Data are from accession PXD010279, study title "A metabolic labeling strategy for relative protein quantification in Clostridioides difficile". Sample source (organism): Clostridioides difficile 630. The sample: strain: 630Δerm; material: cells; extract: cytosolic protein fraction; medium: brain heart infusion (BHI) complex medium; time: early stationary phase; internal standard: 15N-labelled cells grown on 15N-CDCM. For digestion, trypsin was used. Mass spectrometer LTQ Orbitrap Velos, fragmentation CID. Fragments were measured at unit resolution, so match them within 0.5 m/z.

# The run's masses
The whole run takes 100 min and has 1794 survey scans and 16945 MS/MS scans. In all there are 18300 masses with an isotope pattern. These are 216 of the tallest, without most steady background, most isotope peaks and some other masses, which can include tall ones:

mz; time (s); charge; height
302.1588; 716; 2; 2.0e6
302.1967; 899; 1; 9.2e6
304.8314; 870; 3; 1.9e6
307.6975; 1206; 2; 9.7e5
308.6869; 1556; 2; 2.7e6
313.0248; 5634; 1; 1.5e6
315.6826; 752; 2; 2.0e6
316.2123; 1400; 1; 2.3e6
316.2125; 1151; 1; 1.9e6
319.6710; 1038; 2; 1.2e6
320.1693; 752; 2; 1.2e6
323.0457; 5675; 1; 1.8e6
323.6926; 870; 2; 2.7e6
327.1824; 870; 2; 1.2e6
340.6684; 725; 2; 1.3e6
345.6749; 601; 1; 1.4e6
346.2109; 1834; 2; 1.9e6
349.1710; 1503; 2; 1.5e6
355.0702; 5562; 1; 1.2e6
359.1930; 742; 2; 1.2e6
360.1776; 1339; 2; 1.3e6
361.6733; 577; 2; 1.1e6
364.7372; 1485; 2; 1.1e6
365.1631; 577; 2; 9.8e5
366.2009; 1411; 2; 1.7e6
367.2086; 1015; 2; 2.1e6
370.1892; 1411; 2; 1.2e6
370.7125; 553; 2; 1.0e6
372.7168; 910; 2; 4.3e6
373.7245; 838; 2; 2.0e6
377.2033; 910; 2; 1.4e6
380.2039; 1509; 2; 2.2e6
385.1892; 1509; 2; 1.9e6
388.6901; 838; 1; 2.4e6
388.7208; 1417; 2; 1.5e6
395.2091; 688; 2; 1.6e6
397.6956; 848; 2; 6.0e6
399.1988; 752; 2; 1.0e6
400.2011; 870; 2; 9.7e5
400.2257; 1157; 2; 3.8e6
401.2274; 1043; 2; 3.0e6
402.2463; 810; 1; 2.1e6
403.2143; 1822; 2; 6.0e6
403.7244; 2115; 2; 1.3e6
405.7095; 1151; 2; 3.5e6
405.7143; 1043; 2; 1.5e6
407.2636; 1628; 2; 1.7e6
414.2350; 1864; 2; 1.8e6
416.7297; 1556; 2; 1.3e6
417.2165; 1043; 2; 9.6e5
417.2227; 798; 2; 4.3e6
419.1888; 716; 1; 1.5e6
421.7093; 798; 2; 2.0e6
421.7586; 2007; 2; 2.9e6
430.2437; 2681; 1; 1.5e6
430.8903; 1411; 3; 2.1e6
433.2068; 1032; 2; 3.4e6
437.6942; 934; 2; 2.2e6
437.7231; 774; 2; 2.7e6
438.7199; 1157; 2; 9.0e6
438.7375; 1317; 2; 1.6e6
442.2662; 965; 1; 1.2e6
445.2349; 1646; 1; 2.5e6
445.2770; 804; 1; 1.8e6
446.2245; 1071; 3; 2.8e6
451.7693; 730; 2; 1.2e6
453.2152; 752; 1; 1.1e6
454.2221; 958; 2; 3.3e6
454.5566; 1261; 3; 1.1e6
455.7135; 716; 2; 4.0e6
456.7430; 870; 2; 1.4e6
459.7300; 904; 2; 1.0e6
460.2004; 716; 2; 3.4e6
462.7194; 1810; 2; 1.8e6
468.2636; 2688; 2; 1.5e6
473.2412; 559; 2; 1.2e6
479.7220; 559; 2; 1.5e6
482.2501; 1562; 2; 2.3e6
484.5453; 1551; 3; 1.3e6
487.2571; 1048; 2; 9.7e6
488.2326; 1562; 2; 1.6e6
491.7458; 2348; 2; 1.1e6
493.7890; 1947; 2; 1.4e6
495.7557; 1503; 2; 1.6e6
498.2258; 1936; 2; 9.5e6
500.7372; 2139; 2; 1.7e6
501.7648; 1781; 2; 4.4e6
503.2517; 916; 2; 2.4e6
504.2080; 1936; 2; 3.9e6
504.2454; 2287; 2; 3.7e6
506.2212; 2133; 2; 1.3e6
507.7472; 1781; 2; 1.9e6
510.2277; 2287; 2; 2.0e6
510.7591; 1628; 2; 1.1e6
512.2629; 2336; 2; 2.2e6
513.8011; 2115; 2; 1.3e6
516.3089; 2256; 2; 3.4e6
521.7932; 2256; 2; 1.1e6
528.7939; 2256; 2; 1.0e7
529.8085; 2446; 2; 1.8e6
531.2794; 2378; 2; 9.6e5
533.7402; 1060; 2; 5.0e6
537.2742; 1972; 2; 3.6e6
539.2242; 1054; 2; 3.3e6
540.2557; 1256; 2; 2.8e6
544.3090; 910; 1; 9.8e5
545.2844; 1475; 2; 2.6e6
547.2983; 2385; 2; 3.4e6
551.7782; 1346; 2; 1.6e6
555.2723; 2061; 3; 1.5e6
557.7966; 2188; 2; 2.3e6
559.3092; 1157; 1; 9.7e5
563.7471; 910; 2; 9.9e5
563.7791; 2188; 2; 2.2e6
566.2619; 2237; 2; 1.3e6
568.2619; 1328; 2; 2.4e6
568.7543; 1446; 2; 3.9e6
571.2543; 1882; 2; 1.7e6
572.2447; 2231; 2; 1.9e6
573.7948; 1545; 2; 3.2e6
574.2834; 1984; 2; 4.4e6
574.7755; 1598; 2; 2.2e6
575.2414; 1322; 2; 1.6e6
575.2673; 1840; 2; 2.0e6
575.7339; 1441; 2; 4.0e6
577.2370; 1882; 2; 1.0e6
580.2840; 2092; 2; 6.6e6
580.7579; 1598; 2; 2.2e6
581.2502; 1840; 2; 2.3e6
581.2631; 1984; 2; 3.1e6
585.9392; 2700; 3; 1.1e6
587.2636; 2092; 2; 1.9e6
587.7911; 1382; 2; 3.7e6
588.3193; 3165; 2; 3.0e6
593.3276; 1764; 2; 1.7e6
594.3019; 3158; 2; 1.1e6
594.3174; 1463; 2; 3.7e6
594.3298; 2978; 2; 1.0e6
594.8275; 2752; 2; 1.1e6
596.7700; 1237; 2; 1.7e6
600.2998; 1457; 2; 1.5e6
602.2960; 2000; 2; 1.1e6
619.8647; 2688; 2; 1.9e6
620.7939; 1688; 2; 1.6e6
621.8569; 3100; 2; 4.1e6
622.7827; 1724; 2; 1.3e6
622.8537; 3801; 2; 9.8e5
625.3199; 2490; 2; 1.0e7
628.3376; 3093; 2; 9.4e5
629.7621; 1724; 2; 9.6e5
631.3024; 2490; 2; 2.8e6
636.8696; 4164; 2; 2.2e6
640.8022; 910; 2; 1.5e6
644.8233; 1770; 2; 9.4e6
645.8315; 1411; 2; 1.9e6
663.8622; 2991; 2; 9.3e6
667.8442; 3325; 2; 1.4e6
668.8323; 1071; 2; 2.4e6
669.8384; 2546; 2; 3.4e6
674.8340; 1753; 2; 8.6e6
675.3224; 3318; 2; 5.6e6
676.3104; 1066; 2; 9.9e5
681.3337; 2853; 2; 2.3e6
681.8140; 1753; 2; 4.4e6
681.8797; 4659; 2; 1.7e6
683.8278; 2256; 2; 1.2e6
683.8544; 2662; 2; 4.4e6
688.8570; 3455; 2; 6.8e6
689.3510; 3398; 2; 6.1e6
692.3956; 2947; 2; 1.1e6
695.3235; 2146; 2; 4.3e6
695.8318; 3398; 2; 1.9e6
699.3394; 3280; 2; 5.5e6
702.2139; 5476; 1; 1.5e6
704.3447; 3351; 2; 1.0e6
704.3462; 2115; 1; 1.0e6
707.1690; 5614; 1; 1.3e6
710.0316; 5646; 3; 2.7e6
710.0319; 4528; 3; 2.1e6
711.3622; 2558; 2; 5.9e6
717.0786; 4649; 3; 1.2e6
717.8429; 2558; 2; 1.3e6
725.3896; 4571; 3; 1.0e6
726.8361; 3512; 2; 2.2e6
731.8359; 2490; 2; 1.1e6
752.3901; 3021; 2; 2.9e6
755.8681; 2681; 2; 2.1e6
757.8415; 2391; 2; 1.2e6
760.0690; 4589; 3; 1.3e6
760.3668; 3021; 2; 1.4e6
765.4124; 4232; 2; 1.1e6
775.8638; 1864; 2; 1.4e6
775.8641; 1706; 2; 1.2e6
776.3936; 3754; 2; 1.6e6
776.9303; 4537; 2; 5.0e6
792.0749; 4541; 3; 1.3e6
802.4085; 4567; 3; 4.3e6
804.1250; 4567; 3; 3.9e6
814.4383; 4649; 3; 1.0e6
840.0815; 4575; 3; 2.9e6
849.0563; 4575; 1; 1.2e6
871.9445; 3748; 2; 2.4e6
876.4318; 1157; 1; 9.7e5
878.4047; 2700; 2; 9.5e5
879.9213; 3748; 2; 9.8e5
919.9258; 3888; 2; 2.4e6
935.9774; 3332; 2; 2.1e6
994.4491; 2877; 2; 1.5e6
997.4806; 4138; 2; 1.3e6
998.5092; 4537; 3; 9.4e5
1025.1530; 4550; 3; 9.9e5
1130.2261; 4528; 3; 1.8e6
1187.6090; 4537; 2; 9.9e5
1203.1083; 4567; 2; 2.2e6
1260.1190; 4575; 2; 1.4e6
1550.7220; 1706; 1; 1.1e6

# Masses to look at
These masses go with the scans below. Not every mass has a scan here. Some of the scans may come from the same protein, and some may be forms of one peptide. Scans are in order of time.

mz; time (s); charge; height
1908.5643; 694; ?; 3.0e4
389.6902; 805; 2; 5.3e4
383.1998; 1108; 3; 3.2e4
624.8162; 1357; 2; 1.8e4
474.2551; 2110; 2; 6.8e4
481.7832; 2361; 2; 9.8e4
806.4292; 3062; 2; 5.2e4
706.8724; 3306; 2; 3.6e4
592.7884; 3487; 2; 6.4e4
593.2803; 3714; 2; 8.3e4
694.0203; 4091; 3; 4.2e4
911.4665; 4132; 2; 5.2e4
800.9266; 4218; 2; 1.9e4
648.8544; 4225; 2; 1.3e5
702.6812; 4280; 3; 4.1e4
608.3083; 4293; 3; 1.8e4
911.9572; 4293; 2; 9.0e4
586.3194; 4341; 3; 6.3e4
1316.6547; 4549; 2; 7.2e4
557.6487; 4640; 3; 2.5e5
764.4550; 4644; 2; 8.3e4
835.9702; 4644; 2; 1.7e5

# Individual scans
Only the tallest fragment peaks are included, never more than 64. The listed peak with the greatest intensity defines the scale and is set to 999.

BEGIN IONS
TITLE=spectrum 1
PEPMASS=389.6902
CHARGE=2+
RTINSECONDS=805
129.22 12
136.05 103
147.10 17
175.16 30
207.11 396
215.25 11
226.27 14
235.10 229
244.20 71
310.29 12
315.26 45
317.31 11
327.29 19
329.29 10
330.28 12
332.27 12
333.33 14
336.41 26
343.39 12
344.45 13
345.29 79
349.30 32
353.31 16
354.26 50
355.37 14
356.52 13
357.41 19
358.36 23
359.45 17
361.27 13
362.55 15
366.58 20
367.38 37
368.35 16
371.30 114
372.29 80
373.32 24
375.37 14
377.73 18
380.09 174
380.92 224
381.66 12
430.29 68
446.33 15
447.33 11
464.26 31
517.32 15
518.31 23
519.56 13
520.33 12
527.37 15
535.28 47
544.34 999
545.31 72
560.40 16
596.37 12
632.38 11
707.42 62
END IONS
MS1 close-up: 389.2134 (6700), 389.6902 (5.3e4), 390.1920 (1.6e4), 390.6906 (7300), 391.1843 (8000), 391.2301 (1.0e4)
Peptide matches:
- AYNDAPK - 99%
From: Tetracycline resistance protein Tn5397 (tetM, Q188V1)
Identified fragments: 244.20 is y_2 | 315.26 is y_3 | 430.29 is y_4 | 544.34 is y_5 | 707.42 is y_6 | 354.26 is y_6 2+ | 235.10 is b_2 | 349.30 is b_3 | 464.26 is b_4 | 535.28 is b_5 | 518.31 is b_5-NH3 | 207.11 is a_2 | 380.92 is parent-H2O 2+ | 136.05 is imm. Y | 545.31 is y_5 isotope

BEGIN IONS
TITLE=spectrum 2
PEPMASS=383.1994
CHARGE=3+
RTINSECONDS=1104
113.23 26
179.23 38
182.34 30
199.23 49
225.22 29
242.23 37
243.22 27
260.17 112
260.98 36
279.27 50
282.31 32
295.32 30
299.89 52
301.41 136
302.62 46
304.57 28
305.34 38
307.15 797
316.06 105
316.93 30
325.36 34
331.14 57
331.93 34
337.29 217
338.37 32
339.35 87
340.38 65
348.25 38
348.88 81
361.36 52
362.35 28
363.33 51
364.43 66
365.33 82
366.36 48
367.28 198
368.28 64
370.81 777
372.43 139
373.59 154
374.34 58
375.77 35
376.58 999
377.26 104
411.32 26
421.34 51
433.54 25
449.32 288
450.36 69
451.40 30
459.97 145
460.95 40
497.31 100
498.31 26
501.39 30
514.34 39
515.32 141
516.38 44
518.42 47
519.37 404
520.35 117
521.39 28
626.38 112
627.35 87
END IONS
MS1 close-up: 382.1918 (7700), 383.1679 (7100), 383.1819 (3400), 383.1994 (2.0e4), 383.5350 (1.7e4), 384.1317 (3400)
Peptide matches: no reliable match

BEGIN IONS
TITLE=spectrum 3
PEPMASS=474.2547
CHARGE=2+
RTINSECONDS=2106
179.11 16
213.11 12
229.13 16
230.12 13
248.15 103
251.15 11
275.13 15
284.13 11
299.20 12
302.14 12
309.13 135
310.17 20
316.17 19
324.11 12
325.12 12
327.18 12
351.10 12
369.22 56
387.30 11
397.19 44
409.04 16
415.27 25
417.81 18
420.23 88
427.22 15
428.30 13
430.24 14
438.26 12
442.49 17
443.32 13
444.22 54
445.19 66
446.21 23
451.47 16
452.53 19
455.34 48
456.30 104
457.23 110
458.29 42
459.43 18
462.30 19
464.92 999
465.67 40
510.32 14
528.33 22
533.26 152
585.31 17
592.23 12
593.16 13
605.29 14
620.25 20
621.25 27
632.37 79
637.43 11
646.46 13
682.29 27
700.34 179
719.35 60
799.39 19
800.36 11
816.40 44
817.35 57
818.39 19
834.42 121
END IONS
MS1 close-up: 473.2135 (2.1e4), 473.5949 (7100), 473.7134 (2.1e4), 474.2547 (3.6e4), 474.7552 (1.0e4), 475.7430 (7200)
Peptide matches:
- LN[Deamidated]SVLGDTK - 99%
From: Tetracycline resistance protein Tn5397 (tetM, Q188V1)
Identified fragments: 248.15 is y_2 | 420.23 is y_4 | 533.26 is y_5 | 632.37 is y_6 | 719.35 is y_7 | 834.42 is y_8 | 415.27 is b_4 | 528.33 is b_5 | 700.34 is b_7 | 816.40 is y_8-H2O | 817.35 is y_8-NH3 | 397.19 is b_4-H2O | 682.29 is b_7-H2O | 464.92 is parent-H2O 2+ | 818.39 is y_8-NH3 isotope

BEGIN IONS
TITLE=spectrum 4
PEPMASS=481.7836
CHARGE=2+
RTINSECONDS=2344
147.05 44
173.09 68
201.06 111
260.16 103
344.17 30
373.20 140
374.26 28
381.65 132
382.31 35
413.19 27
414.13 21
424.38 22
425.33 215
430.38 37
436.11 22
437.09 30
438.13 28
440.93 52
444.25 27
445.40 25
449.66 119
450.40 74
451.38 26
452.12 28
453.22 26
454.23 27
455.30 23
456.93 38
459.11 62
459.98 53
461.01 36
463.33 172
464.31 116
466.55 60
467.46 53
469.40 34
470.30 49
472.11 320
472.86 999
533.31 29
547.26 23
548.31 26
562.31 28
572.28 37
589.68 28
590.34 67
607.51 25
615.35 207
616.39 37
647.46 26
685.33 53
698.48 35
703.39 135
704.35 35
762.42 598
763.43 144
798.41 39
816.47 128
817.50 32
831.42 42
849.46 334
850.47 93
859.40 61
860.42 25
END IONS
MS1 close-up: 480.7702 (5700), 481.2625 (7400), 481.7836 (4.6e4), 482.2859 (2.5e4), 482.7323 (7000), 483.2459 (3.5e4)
Peptide matches:
- LSM[Oxidation]EIIIK - 99%
From: Tetracycline resistance protein Tn5397 (tetM, Q188V1)
Identified fragments: 147.05 is y_1 | 260.16 is y_2 | 373.20 is y_3 | 615.35 is y_5 | 762.42 is y_6 | 381.65 is y_6 2+ | 849.46 is y_7 | 425.33 is y_7 2+ | 201.06 is b_2 | 590.34 is b_5 | 703.39 is b_6 | 816.47 is b_7 | 469.40 is y_4-NH3 | 831.42 is y_7-H2O | 459.11 is b_4-H2O | 572.28 is b_5-H2O | 685.33 is b_6-H2O | 798.41 is b_7-H2O | 173.09 is a_2 | 562.31 is a_5 | 472.86 is parent-H2O 2+ | 374.26 is y_3 isotope | 616.39 is y_5 isotope | 704.35 is b_6 isotope | 763.43 is y_6 isotope | 817.50 is b_7 isotope | 850.47 is y_7 isotope

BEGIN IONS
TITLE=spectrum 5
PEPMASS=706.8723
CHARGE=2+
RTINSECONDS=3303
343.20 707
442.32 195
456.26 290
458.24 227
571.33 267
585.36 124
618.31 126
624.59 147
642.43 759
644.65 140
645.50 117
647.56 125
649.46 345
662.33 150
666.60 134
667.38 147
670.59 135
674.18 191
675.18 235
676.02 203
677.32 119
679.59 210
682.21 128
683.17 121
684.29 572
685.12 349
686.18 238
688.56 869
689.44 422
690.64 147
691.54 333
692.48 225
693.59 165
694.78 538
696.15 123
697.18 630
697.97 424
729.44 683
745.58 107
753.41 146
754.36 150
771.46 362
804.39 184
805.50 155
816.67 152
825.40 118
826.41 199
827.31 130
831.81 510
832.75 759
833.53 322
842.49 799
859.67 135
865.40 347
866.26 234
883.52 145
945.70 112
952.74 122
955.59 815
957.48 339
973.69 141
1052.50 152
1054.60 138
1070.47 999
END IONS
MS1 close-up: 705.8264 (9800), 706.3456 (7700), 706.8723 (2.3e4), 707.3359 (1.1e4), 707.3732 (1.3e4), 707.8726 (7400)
Peptide matches:
- N[Deamidated]NEVILSGEIPAR - 75%
- NN[Deamidated]EVILSGEIPAR - 25%
From: Tetracycline resistance protein Tn5397 (tetM, Q188V1)
Identified fragments, taking the likeliest candidate: 343.20 is y_3 | 456.26 is y_4 | 585.36 is y_5 | 642.43 is y_6 | 729.44 is y_7 | 842.49 is y_8 | 955.59 is y_9 | 1054.60 is y_10 | 649.46 is y_12 2+ | 458.24 is b_4 | 571.33 is b_5 | 684.29 is b_6 | 771.46 is b_7 | 957.48 is b_9 | 1070.47 is b_10 | 667.38 is b_6-NH3 | 753.41 is b_7-H2O | 754.36 is b_7-NH3 | 1052.50 is b_10-H2O

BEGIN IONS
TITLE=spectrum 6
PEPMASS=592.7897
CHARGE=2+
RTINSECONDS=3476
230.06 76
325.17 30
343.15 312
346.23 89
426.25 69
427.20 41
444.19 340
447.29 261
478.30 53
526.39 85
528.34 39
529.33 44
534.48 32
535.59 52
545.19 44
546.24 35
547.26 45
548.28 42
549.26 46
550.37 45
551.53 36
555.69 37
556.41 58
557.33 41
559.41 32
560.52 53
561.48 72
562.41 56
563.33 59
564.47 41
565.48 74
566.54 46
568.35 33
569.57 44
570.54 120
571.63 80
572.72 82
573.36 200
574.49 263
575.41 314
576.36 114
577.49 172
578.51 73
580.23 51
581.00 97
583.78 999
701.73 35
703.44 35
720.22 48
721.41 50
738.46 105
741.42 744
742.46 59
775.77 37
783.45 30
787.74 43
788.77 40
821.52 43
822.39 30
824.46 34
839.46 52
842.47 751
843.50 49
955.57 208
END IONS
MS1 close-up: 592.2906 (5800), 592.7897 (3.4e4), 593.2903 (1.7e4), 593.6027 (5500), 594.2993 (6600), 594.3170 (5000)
Peptide matches:
- NDLTFFTNGR - 99%
From: Tetracycline resistance protein Tn5397 (tetM, Q188V1)
Identified fragments: 346.23 is y_3 | 447.29 is y_4 | 741.42 is y_6 | 842.47 is y_7 | 955.57 is y_8 | 478.30 is y_8 2+ | 230.06 is b_2 | 343.15 is b_3 | 444.19 is b_4 | 738.46 is b_6 | 839.46 is b_7 | 824.46 is y_7-H2O | 325.17 is b_3-H2O | 426.25 is b_4-H2O | 573.36 is b_5-H2O | 721.41 is b_6-NH3 | 821.52 is b_7-H2O | 563.33 is a_5 | 583.78 is parent-H2O 2+ | 742.46 is y_6 isotope | 843.50 is y_7 isotope

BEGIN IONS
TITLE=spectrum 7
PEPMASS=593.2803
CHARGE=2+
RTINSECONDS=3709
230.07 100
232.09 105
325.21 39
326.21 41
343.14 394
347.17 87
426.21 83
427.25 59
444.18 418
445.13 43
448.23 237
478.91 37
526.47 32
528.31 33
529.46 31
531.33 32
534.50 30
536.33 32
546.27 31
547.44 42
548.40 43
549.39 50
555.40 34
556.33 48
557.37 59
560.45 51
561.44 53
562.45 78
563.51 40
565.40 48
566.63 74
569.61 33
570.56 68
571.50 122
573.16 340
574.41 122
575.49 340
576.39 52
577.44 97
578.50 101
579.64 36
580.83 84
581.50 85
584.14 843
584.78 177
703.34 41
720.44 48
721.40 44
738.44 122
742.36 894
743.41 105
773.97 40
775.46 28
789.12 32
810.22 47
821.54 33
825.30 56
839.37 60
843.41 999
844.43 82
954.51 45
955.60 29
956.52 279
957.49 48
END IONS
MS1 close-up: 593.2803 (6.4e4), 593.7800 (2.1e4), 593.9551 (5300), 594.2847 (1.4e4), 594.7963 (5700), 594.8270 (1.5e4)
Compared with scan 6, the neutral mass is about 0.98 Da heavier. The peaks in common include that scan's b_2, b_3, b_4, b_6 and b_7.
Peptide matches:
- NDLTFFTN[Deamidated]GR - 99%
From: Tetracycline resistance protein Tn5397 (tetM, Q188V1)
Identified fragments: 232.09 is y_2 | 347.17 is y_3 | 448.23 is y_4 | 742.36 is y_6 | 843.41 is y_7 | 956.52 is y_8 | 230.07 is b_2 | 343.14 is b_3 | 444.18 is b_4 | 738.44 is b_6 | 839.37 is b_7 | 954.51 is b_8 | 825.30 is y_7-H2O | 325.21 is b_3-H2O | 326.21 is b_3-NH3 | 426.21 is b_4-H2O | 720.44 is b_6-H2O | 584.14 is parent-H2O 2+ | 445.13 is b_4 isotope | 743.41 is y_6 isotope | 844.43 is y_7 isotope | 955.60 is b_8 isotope | 957.49 is y_8 isotope

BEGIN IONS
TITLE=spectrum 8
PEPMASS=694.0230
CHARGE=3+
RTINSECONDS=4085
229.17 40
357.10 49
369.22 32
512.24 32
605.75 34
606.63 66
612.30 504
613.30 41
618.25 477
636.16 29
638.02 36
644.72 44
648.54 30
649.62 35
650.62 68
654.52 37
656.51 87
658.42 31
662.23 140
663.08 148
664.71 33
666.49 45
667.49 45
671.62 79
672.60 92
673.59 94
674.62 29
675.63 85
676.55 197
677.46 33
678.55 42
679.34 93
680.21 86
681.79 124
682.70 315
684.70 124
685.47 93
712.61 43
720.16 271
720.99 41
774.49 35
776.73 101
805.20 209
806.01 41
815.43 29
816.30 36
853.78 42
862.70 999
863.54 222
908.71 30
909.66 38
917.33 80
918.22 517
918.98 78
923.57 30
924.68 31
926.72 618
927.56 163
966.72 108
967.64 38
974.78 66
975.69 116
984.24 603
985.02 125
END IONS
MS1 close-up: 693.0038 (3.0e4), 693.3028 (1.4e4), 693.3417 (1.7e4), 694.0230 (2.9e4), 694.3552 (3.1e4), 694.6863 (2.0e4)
Peptide matches:
- IDQN[Deamidated]GIDLSTVYQDIKEK - 75%
From: Tetracycline resistance protein Tn5397 (tetM, Q188V1), if the peptide is right
Identified fragments: 923.57 is y_7 | 662.23 is y_11 2+ | 720.16 is y_12 2+ | 776.73 is y_13 2+ | 805.20 is y_14 2+ | 862.70 is y_15 2+ | 926.72 is y_16 2+ | 618.25 is y_16 3+ | 984.24 is y_17 2+ | 656.51 is y_17 3+ | 229.17 is b_2 | 357.10 is b_3

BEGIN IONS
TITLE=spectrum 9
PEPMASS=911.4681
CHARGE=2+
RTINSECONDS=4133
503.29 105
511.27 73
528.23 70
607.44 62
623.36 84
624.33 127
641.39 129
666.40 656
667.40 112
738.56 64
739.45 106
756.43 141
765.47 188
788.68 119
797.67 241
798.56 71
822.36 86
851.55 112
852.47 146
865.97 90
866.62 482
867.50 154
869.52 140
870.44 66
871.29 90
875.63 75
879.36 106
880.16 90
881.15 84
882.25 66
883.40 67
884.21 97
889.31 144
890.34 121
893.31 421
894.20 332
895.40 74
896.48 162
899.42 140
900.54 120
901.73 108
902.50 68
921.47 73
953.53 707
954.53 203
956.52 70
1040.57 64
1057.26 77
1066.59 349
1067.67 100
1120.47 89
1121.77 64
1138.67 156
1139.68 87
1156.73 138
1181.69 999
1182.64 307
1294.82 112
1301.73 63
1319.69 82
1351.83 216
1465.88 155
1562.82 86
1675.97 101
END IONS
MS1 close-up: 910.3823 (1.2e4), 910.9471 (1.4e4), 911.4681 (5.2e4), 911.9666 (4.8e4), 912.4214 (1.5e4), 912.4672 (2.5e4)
Peptide matches:
- IDQNGIDLSTVYQDIK - 99%
From: Tetracycline resistance protein Tn5397 (tetM, Q188V1)
Identified fragments: 503.29 is y_4 | 666.40 is y_5 | 765.47 is y_6 | 866.62 is y_7 | 953.53 is y_8 | 1066.59 is y_9 | 1181.69 is y_10 | 1294.82 is y_11 | 1351.83 is y_12 | 1465.88 is y_13 | 797.67 is y_14 2+ | 528.23 is b_5 | 641.39 is b_6 | 756.43 is b_7 | 869.52 is b_8 | 956.52 is b_9 | 1156.73 is b_11 | 1319.69 is b_12 | 1562.82 is b_14 | 1675.97 is b_15 | 788.68 is y_14-H2O 2+ | 511.27 is b_5-NH3 | 623.36 is b_6-H2O | 624.33 is b_6-NH3 | 738.56 is b_7-H2O | 739.45 is b_7-NH3 | 851.55 is b_8-H2O | 852.47 is b_8-NH3 | 1040.57 is b_10-NH3 | 1138.67 is b_11-H2O | 1301.73 is b_12-H2O | 667.40 is y_5 isotope | 867.50 is y_7 isotope | 870.44 is b_8 isotope | 954.53 is y_8 isotope | 1067.67 is y_9 isotope | 1182.64 is y_10 isotope

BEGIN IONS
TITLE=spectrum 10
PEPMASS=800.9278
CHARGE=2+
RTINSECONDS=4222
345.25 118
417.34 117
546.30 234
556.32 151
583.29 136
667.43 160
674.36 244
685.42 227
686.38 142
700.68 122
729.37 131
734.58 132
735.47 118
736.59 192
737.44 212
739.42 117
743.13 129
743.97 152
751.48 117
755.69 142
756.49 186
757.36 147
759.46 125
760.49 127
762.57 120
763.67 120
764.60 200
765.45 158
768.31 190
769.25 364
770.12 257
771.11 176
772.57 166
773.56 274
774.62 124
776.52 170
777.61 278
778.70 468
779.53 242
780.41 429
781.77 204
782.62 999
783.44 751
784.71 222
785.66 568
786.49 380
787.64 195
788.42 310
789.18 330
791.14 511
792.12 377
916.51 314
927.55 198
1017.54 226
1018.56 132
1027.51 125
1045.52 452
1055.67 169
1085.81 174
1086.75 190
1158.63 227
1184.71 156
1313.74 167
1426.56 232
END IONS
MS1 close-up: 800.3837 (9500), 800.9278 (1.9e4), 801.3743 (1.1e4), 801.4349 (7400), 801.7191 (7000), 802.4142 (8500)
Peptide matches:
- SLEILELEQEEIR - 99%
From: Tetracycline resistance protein Tn5397 (tetM, Q188V1)
Identified fragments: 417.34 is y_3 | 546.30 is y_4 | 674.36 is y_5 | 916.51 is y_7 | 1045.52 is y_8 | 1158.63 is y_9 | 556.32 is b_5 | 685.42 is b_6 | 927.55 is b_8 | 1055.67 is b_9 | 1184.71 is b_10 | 1313.74 is b_11 | 667.43 is b_6-H2O | 780.41 is b_7-H2O

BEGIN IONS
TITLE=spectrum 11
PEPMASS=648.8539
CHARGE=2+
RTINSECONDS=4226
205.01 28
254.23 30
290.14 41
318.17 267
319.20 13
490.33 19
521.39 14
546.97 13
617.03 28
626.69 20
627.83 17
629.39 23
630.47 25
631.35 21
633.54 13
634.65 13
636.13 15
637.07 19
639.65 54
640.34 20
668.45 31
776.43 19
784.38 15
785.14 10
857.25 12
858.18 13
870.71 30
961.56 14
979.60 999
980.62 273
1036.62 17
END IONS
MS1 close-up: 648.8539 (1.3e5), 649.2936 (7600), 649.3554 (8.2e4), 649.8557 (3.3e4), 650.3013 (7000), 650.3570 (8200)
Peptide matches:
- M[Oxidation]GIPTIFFINK - 99%
From: Tetracycline resistance protein Tn5397 (tetM, Q188V1)
Identified fragments: 521.39 is y_4 | 668.45 is y_5 | 979.60 is y_8 | 205.01 is b_2 | 318.17 is b_3 | 629.39 is b_6 | 776.43 is b_7 | 1036.62 is b_9 | 290.14 is a_3 | 980.62 is y_8 isotope

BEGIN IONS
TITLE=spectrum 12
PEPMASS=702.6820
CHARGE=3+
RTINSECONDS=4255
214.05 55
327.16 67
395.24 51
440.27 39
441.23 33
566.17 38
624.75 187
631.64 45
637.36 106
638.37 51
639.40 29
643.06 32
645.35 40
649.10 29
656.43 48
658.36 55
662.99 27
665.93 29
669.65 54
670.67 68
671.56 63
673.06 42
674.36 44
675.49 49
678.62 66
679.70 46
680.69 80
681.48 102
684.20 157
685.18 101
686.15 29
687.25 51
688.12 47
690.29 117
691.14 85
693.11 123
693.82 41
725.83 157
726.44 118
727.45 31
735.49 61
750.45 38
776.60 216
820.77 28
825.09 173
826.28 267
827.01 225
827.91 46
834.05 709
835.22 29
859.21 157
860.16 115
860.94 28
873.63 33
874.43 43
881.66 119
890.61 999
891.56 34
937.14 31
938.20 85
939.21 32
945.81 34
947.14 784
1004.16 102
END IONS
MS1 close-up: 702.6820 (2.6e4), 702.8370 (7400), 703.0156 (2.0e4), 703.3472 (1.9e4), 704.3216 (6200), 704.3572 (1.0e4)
Peptide matches:
- VNIIDTPGHM[Oxidation]DFLAEVYR - 90%
- VNIIDTP[Oxidation]GHMDFLAEVYR - 5%
From: Tetracycline resistance protein Tn5397 (tetM, Q188V1)
Identified fragments, taking the likeliest candidate: 566.17 is y_4 | 637.36 is y_5 | 750.45 is y_6 | 725.83 is y_12 2+ | 776.60 is y_13 2+ | 834.05 is y_14 2+ | 890.61 is y_15 2+ | 947.14 is y_16 2+ | 1004.16 is y_17 2+ | 214.05 is b_2 | 327.16 is b_3 | 440.27 is b_4 | 656.43 is b_6 | 825.09 is y_14-H2O 2+ | 826.28 is b_15-H2O 2+

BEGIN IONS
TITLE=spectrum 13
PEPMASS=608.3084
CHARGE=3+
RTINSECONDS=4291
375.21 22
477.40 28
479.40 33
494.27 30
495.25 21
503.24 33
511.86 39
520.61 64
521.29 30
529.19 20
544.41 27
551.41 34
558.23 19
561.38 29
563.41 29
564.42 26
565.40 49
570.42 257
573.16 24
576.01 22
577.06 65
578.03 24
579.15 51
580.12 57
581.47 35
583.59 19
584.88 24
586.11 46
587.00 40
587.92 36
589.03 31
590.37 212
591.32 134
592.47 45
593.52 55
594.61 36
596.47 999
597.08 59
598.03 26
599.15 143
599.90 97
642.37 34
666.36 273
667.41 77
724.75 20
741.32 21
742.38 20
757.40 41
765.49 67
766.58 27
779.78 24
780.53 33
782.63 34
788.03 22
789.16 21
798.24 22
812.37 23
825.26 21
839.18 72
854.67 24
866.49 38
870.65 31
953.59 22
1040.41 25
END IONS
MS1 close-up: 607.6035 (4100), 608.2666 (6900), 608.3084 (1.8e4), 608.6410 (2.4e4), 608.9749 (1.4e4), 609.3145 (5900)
Relative to scan 9, this peptide measures about 0.98 Da heavier. Shared peaks include scan 9's y_4, y_5, y_6, y_7 and y_8.
Peptide matches:
- IDQN[Deamidated]GIDLSTVYQDIK - 85%
- IDQ[Deamidated]NGIDLSTVYQDIK - 5%
From: Tetracycline resistance protein Tn5397 (tetM, Q188V1)
Identified fragments, taking the likeliest candidate: 375.21 is y_3 | 503.24 is y_4 | 666.36 is y_5 | 765.49 is y_6 | 866.49 is y_7 | 953.59 is y_8 | 529.19 is b_5 | 642.37 is b_6 | 757.40 is b_7 | 570.42 is b_11-H2O 2+ | 667.41 is y_5 isotope | 766.58 is y_6 isotope

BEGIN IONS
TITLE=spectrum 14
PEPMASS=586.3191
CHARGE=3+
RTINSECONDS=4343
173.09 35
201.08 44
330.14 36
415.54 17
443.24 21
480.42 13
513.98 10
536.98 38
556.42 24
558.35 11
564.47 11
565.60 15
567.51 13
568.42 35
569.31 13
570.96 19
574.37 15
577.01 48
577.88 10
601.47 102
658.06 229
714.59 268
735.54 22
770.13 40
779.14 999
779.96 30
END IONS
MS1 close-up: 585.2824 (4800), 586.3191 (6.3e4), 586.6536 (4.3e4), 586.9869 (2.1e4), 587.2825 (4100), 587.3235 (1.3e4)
Peptide matches:
- SLEILELEQEEIRR - 99%
From: Tetracycline resistance protein Tn5397 (tetM, Q188V1)
Identified fragments: 536.98 is y_8 2+ | 601.47 is y_9 2+ | 658.06 is y_10 2+ | 714.59 is y_11 2+ | 779.14 is y_12 2+ | 201.08 is b_2 | 330.14 is b_3 | 443.24 is b_4 | 556.42 is b_5 | 770.13 is y_12-H2O 2+ | 173.09 is a_2

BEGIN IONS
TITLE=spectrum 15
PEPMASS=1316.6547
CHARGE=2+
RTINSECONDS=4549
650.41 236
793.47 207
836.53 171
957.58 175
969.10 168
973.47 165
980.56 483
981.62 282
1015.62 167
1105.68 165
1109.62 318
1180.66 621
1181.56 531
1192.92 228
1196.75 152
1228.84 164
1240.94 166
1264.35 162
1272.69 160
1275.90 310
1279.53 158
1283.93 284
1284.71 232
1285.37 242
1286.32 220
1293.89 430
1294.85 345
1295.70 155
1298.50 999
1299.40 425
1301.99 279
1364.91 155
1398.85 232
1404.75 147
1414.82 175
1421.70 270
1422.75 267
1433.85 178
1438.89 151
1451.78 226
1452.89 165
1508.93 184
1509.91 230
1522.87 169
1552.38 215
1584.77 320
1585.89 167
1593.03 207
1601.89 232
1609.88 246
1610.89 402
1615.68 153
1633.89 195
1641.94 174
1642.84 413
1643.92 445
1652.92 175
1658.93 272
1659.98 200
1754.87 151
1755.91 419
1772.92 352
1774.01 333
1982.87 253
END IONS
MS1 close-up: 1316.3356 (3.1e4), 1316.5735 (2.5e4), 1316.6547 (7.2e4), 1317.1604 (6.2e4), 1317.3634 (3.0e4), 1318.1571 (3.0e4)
Peptide matches:
- TTLTESLLYTSGAIAESGSVDTGTTR with an M+1 precursor - 90%
From: Tetracycline resistance protein Tn5397 (tetM, Q188V1)
Identified fragments: 650.41 is y_6 | 836.53 is y_8 | 980.56 is y_10 | 1109.62 is y_11 | 1180.66 is y_12 | 1293.89 is y_13 | 1364.91 is y_14 | 1421.70 is y_15 | 1508.93 is y_16 | 1609.88 is y_17 | 1772.92 is y_18 | 1451.78 is b_14 | 1522.87 is b_15 | 1404.75 is y_15-NH3 | 1754.87 is y_18-H2O | 1755.91 is y_18-NH3 | 1105.68 is b_10-H2O | 1433.85 is b_14-H2O | 1633.89 is b_16-H2O | 981.62 is y_10 isotope | 1181.56 is y_12 isotope | 1294.85 is y_13 isotope | 1422.75 is y_15 isotope | 1452.89 is b_14 isotope | 1774.01 is y_18 isotope

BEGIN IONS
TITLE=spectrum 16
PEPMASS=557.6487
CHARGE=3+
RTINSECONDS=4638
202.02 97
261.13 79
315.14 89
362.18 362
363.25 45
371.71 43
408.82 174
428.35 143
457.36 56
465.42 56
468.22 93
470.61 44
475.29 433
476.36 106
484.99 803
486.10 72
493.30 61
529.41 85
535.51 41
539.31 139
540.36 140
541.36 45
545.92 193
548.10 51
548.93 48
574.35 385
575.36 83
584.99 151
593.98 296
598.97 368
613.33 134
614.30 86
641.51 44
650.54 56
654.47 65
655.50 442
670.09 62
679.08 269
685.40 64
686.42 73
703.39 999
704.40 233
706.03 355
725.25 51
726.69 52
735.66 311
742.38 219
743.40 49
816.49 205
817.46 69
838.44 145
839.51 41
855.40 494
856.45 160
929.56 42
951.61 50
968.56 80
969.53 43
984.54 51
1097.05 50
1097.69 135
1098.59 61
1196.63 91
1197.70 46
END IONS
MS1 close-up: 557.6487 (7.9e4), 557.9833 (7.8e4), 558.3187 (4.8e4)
Peptide matches:
- SNIGIEQLIEVITNK - 99%
From: Tetracycline resistance protein Tn5397 (tetM, Q188V1)
Identified fragments: 261.13 is y_2 | 362.18 is y_3 | 475.29 is y_4 | 574.35 is y_5 | 703.39 is y_6 | 816.49 is y_7 | 408.82 is y_7 2+ | 929.56 is y_8 | 465.42 is y_8 2+ | 529.41 is y_9 2+ | 593.98 is y_10 2+ | 650.54 is y_11 2+ | 679.08 is y_12 2+ | 735.66 is y_13 2+ | 202.02 is b_2 | 315.14 is b_3 | 742.38 is b_7 | 371.71 is b_7 2+ | 855.40 is b_8 | 428.35 is b_8 2+ | 968.56 is b_9 | 484.99 is b_9 2+ | 1097.69 is b_10 | 1196.63 is b_11 | 598.97 is b_11 2+ | 655.50 is b_12 2+ | 706.03 is b_13 2+ | 685.40 is y_6-H2O | 686.42 is y_6-NH3 | 584.99 is y_10-H2O 2+ | 641.51 is y_11-H2O 2+ | 468.22 is b_5-NH3 | 838.44 is b_8-NH3 | 951.61 is b_9-NH3 | 540.36 is b_10-H2O 2+ | 363.25 is y_3 isotope | 476.36 is y_4 isotope | 575.36 is y_5 isotope | 704.40 is y_6 isotope | 743.40 is b_7 isotope | 817.46 is y_7 isotope | 839.51 is b_8-NH3 isotope | 856.45 is b_8 isotope | 969.53 is b_9 isotope | 1098.59 is b_10 isotope | 1197.70 is b_11 isotope

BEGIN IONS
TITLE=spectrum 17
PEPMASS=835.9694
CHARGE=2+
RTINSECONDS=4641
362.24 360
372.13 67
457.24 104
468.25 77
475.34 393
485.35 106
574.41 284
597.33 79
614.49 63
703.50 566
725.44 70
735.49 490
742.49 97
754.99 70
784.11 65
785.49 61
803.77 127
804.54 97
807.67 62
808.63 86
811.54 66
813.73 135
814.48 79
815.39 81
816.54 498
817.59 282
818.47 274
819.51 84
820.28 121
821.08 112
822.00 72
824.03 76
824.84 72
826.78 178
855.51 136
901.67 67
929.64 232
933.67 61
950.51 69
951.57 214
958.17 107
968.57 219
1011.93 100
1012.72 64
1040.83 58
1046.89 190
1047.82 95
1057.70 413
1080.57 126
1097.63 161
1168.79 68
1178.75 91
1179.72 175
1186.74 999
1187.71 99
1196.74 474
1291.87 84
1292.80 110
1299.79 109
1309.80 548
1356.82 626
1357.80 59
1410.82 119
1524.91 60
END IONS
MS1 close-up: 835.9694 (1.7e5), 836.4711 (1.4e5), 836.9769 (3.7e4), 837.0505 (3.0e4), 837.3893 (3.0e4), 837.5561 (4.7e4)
The same neutral mass as scan 16, in a different charge state and at about the same time. The peaks in common include scan 16's b_11, y_3, y_4, y_5, y_6, y_7, y_8 and y_13 2+.
Peptide matches:
- SNIGIEQLIEVITNK - 99%
From: Tetracycline resistance protein Tn5397 (tetM, Q188V1)
Identified fragments: 362.24 is y_3 | 475.34 is y_4 | 574.41 is y_5 | 703.50 is y_6 | 816.54 is y_7 | 929.64 is y_8 | 1057.70 is y_9 | 1186.74 is y_10 | 1299.79 is y_11 | 1356.82 is y_12 | 735.49 is y_13 2+ | 372.13 is b_4 | 485.35 is b_5 | 614.49 is b_6 | 742.49 is b_7 | 855.51 is b_8 | 968.57 is b_9 | 1097.63 is b_10 | 1196.74 is b_11 | 1309.80 is b_12 | 1410.82 is b_13 | 1524.91 is b_14 | 468.25 is b_5-NH3 | 597.33 is b_6-NH3 | 725.44 is b_7-NH3 | 950.51 is b_9-H2O | 951.57 is b_9-NH3 | 1080.57 is b_10-NH3 | 1178.75 is b_11-H2O | 1179.72 is b_11-NH3 | 1291.87 is b_12-H2O | 1292.80 is b_12-NH3 | 457.24 is a_5 or y_4-H2O | 817.59 is y_7 isotope | 1187.71 is y_10 isotope | 1357.80 is y_12 isotope

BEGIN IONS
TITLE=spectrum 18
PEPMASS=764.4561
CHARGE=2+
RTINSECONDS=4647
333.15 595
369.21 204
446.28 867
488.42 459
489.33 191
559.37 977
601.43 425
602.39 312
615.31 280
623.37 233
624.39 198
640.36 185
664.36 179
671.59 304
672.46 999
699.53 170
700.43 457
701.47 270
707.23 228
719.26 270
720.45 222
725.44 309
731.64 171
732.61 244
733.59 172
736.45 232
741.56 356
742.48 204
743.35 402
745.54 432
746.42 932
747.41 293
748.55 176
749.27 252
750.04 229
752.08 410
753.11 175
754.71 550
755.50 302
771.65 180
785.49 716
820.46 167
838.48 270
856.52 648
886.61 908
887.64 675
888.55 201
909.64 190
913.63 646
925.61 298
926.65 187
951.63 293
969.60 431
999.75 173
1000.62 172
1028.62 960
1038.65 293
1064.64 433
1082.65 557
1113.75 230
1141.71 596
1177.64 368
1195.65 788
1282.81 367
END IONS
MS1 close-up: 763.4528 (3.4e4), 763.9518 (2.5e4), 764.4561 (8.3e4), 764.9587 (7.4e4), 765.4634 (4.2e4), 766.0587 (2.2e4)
Peptide matches:
- SLSVLDGAILLISAR - 99%
From: Tetracycline resistance protein Tn5397 (tetM, Q188V1)
Identified fragments: 333.15 is y_3 | 446.28 is y_4 | 559.37 is y_5 | 672.46 is y_6 | 785.49 is y_7 | 913.63 is y_9 | 1028.62 is y_10 | 1141.71 is y_11 | 664.36 is y_13 2+ | 615.31 is b_6 | 743.35 is b_8 | 969.60 is b_10 | 1082.65 is b_11 | 1195.65 is b_12 | 1282.81 is b_13 | 369.21 is b_4-H2O | 725.44 is b_8-H2O | 838.48 is b_9-H2O | 951.63 is b_10-H2O | 1064.64 is b_11-H2O | 856.52 is y_8 or b_9

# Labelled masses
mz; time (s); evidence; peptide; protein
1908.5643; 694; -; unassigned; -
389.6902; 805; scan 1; AYNDAPK; tetM
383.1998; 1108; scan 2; unassigned; -
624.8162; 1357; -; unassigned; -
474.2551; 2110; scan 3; LN[Deamidated]SVLGDTK; tetM
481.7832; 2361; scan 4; LSM[Oxidation]EIIIK; tetM
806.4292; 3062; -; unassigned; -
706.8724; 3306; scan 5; N[Deamidated]NEVILSGEIPAR (site uncertain); tetM
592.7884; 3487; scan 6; NDLTFFTNGR; tetM
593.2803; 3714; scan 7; NDLTFFTN[Deamidated]GR; tetM
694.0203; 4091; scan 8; IDQN[Deamidated]GIDLSTVYQDIKEK (uncertain); tetM, if the peptide is right
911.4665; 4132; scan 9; IDQNGIDLSTVYQDIK; tetM
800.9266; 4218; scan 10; SLEILELEQEEIR; tetM
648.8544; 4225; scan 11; M[Oxidation]GIPTIFFINK; tetM
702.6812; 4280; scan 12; VNIIDTPGHM[Oxidation]DFLAEVYR (site uncertain); tetM
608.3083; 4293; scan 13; IDQN[Deamidated]GIDLSTVYQDIK (site uncertain); tetM
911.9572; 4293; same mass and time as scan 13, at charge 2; IDQN[Deamidated]GIDLSTVYQDIK (site uncertain); tetM
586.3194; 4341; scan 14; SLEILELEQEEIRR; tetM
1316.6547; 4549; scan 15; TTLTESLLYTSGAIAESGSVDTGTTR with an M+1 precursor; tetM
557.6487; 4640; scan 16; SNIGIEQLIEVITNK; tetM
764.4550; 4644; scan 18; SLSVLDGAILLISAR; tetM
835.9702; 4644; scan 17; SNIGIEQLIEVITNK; tetM

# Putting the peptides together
- Scans 1, 3, 4, 5, 6, 7, 9, 10, 11, 12, 13, 14, 15, 16, 17 and 18: 13 peptides of Tetracycline resistance protein Tn5397 (tetM, Q188V1). These scans cover residues 17-42, 70-102, 119-145, 148-155, 194-207, 223-237, 323-331, 554-560, 572-584 and 591-600 of its 639 residues. Scan 8 may belong here too.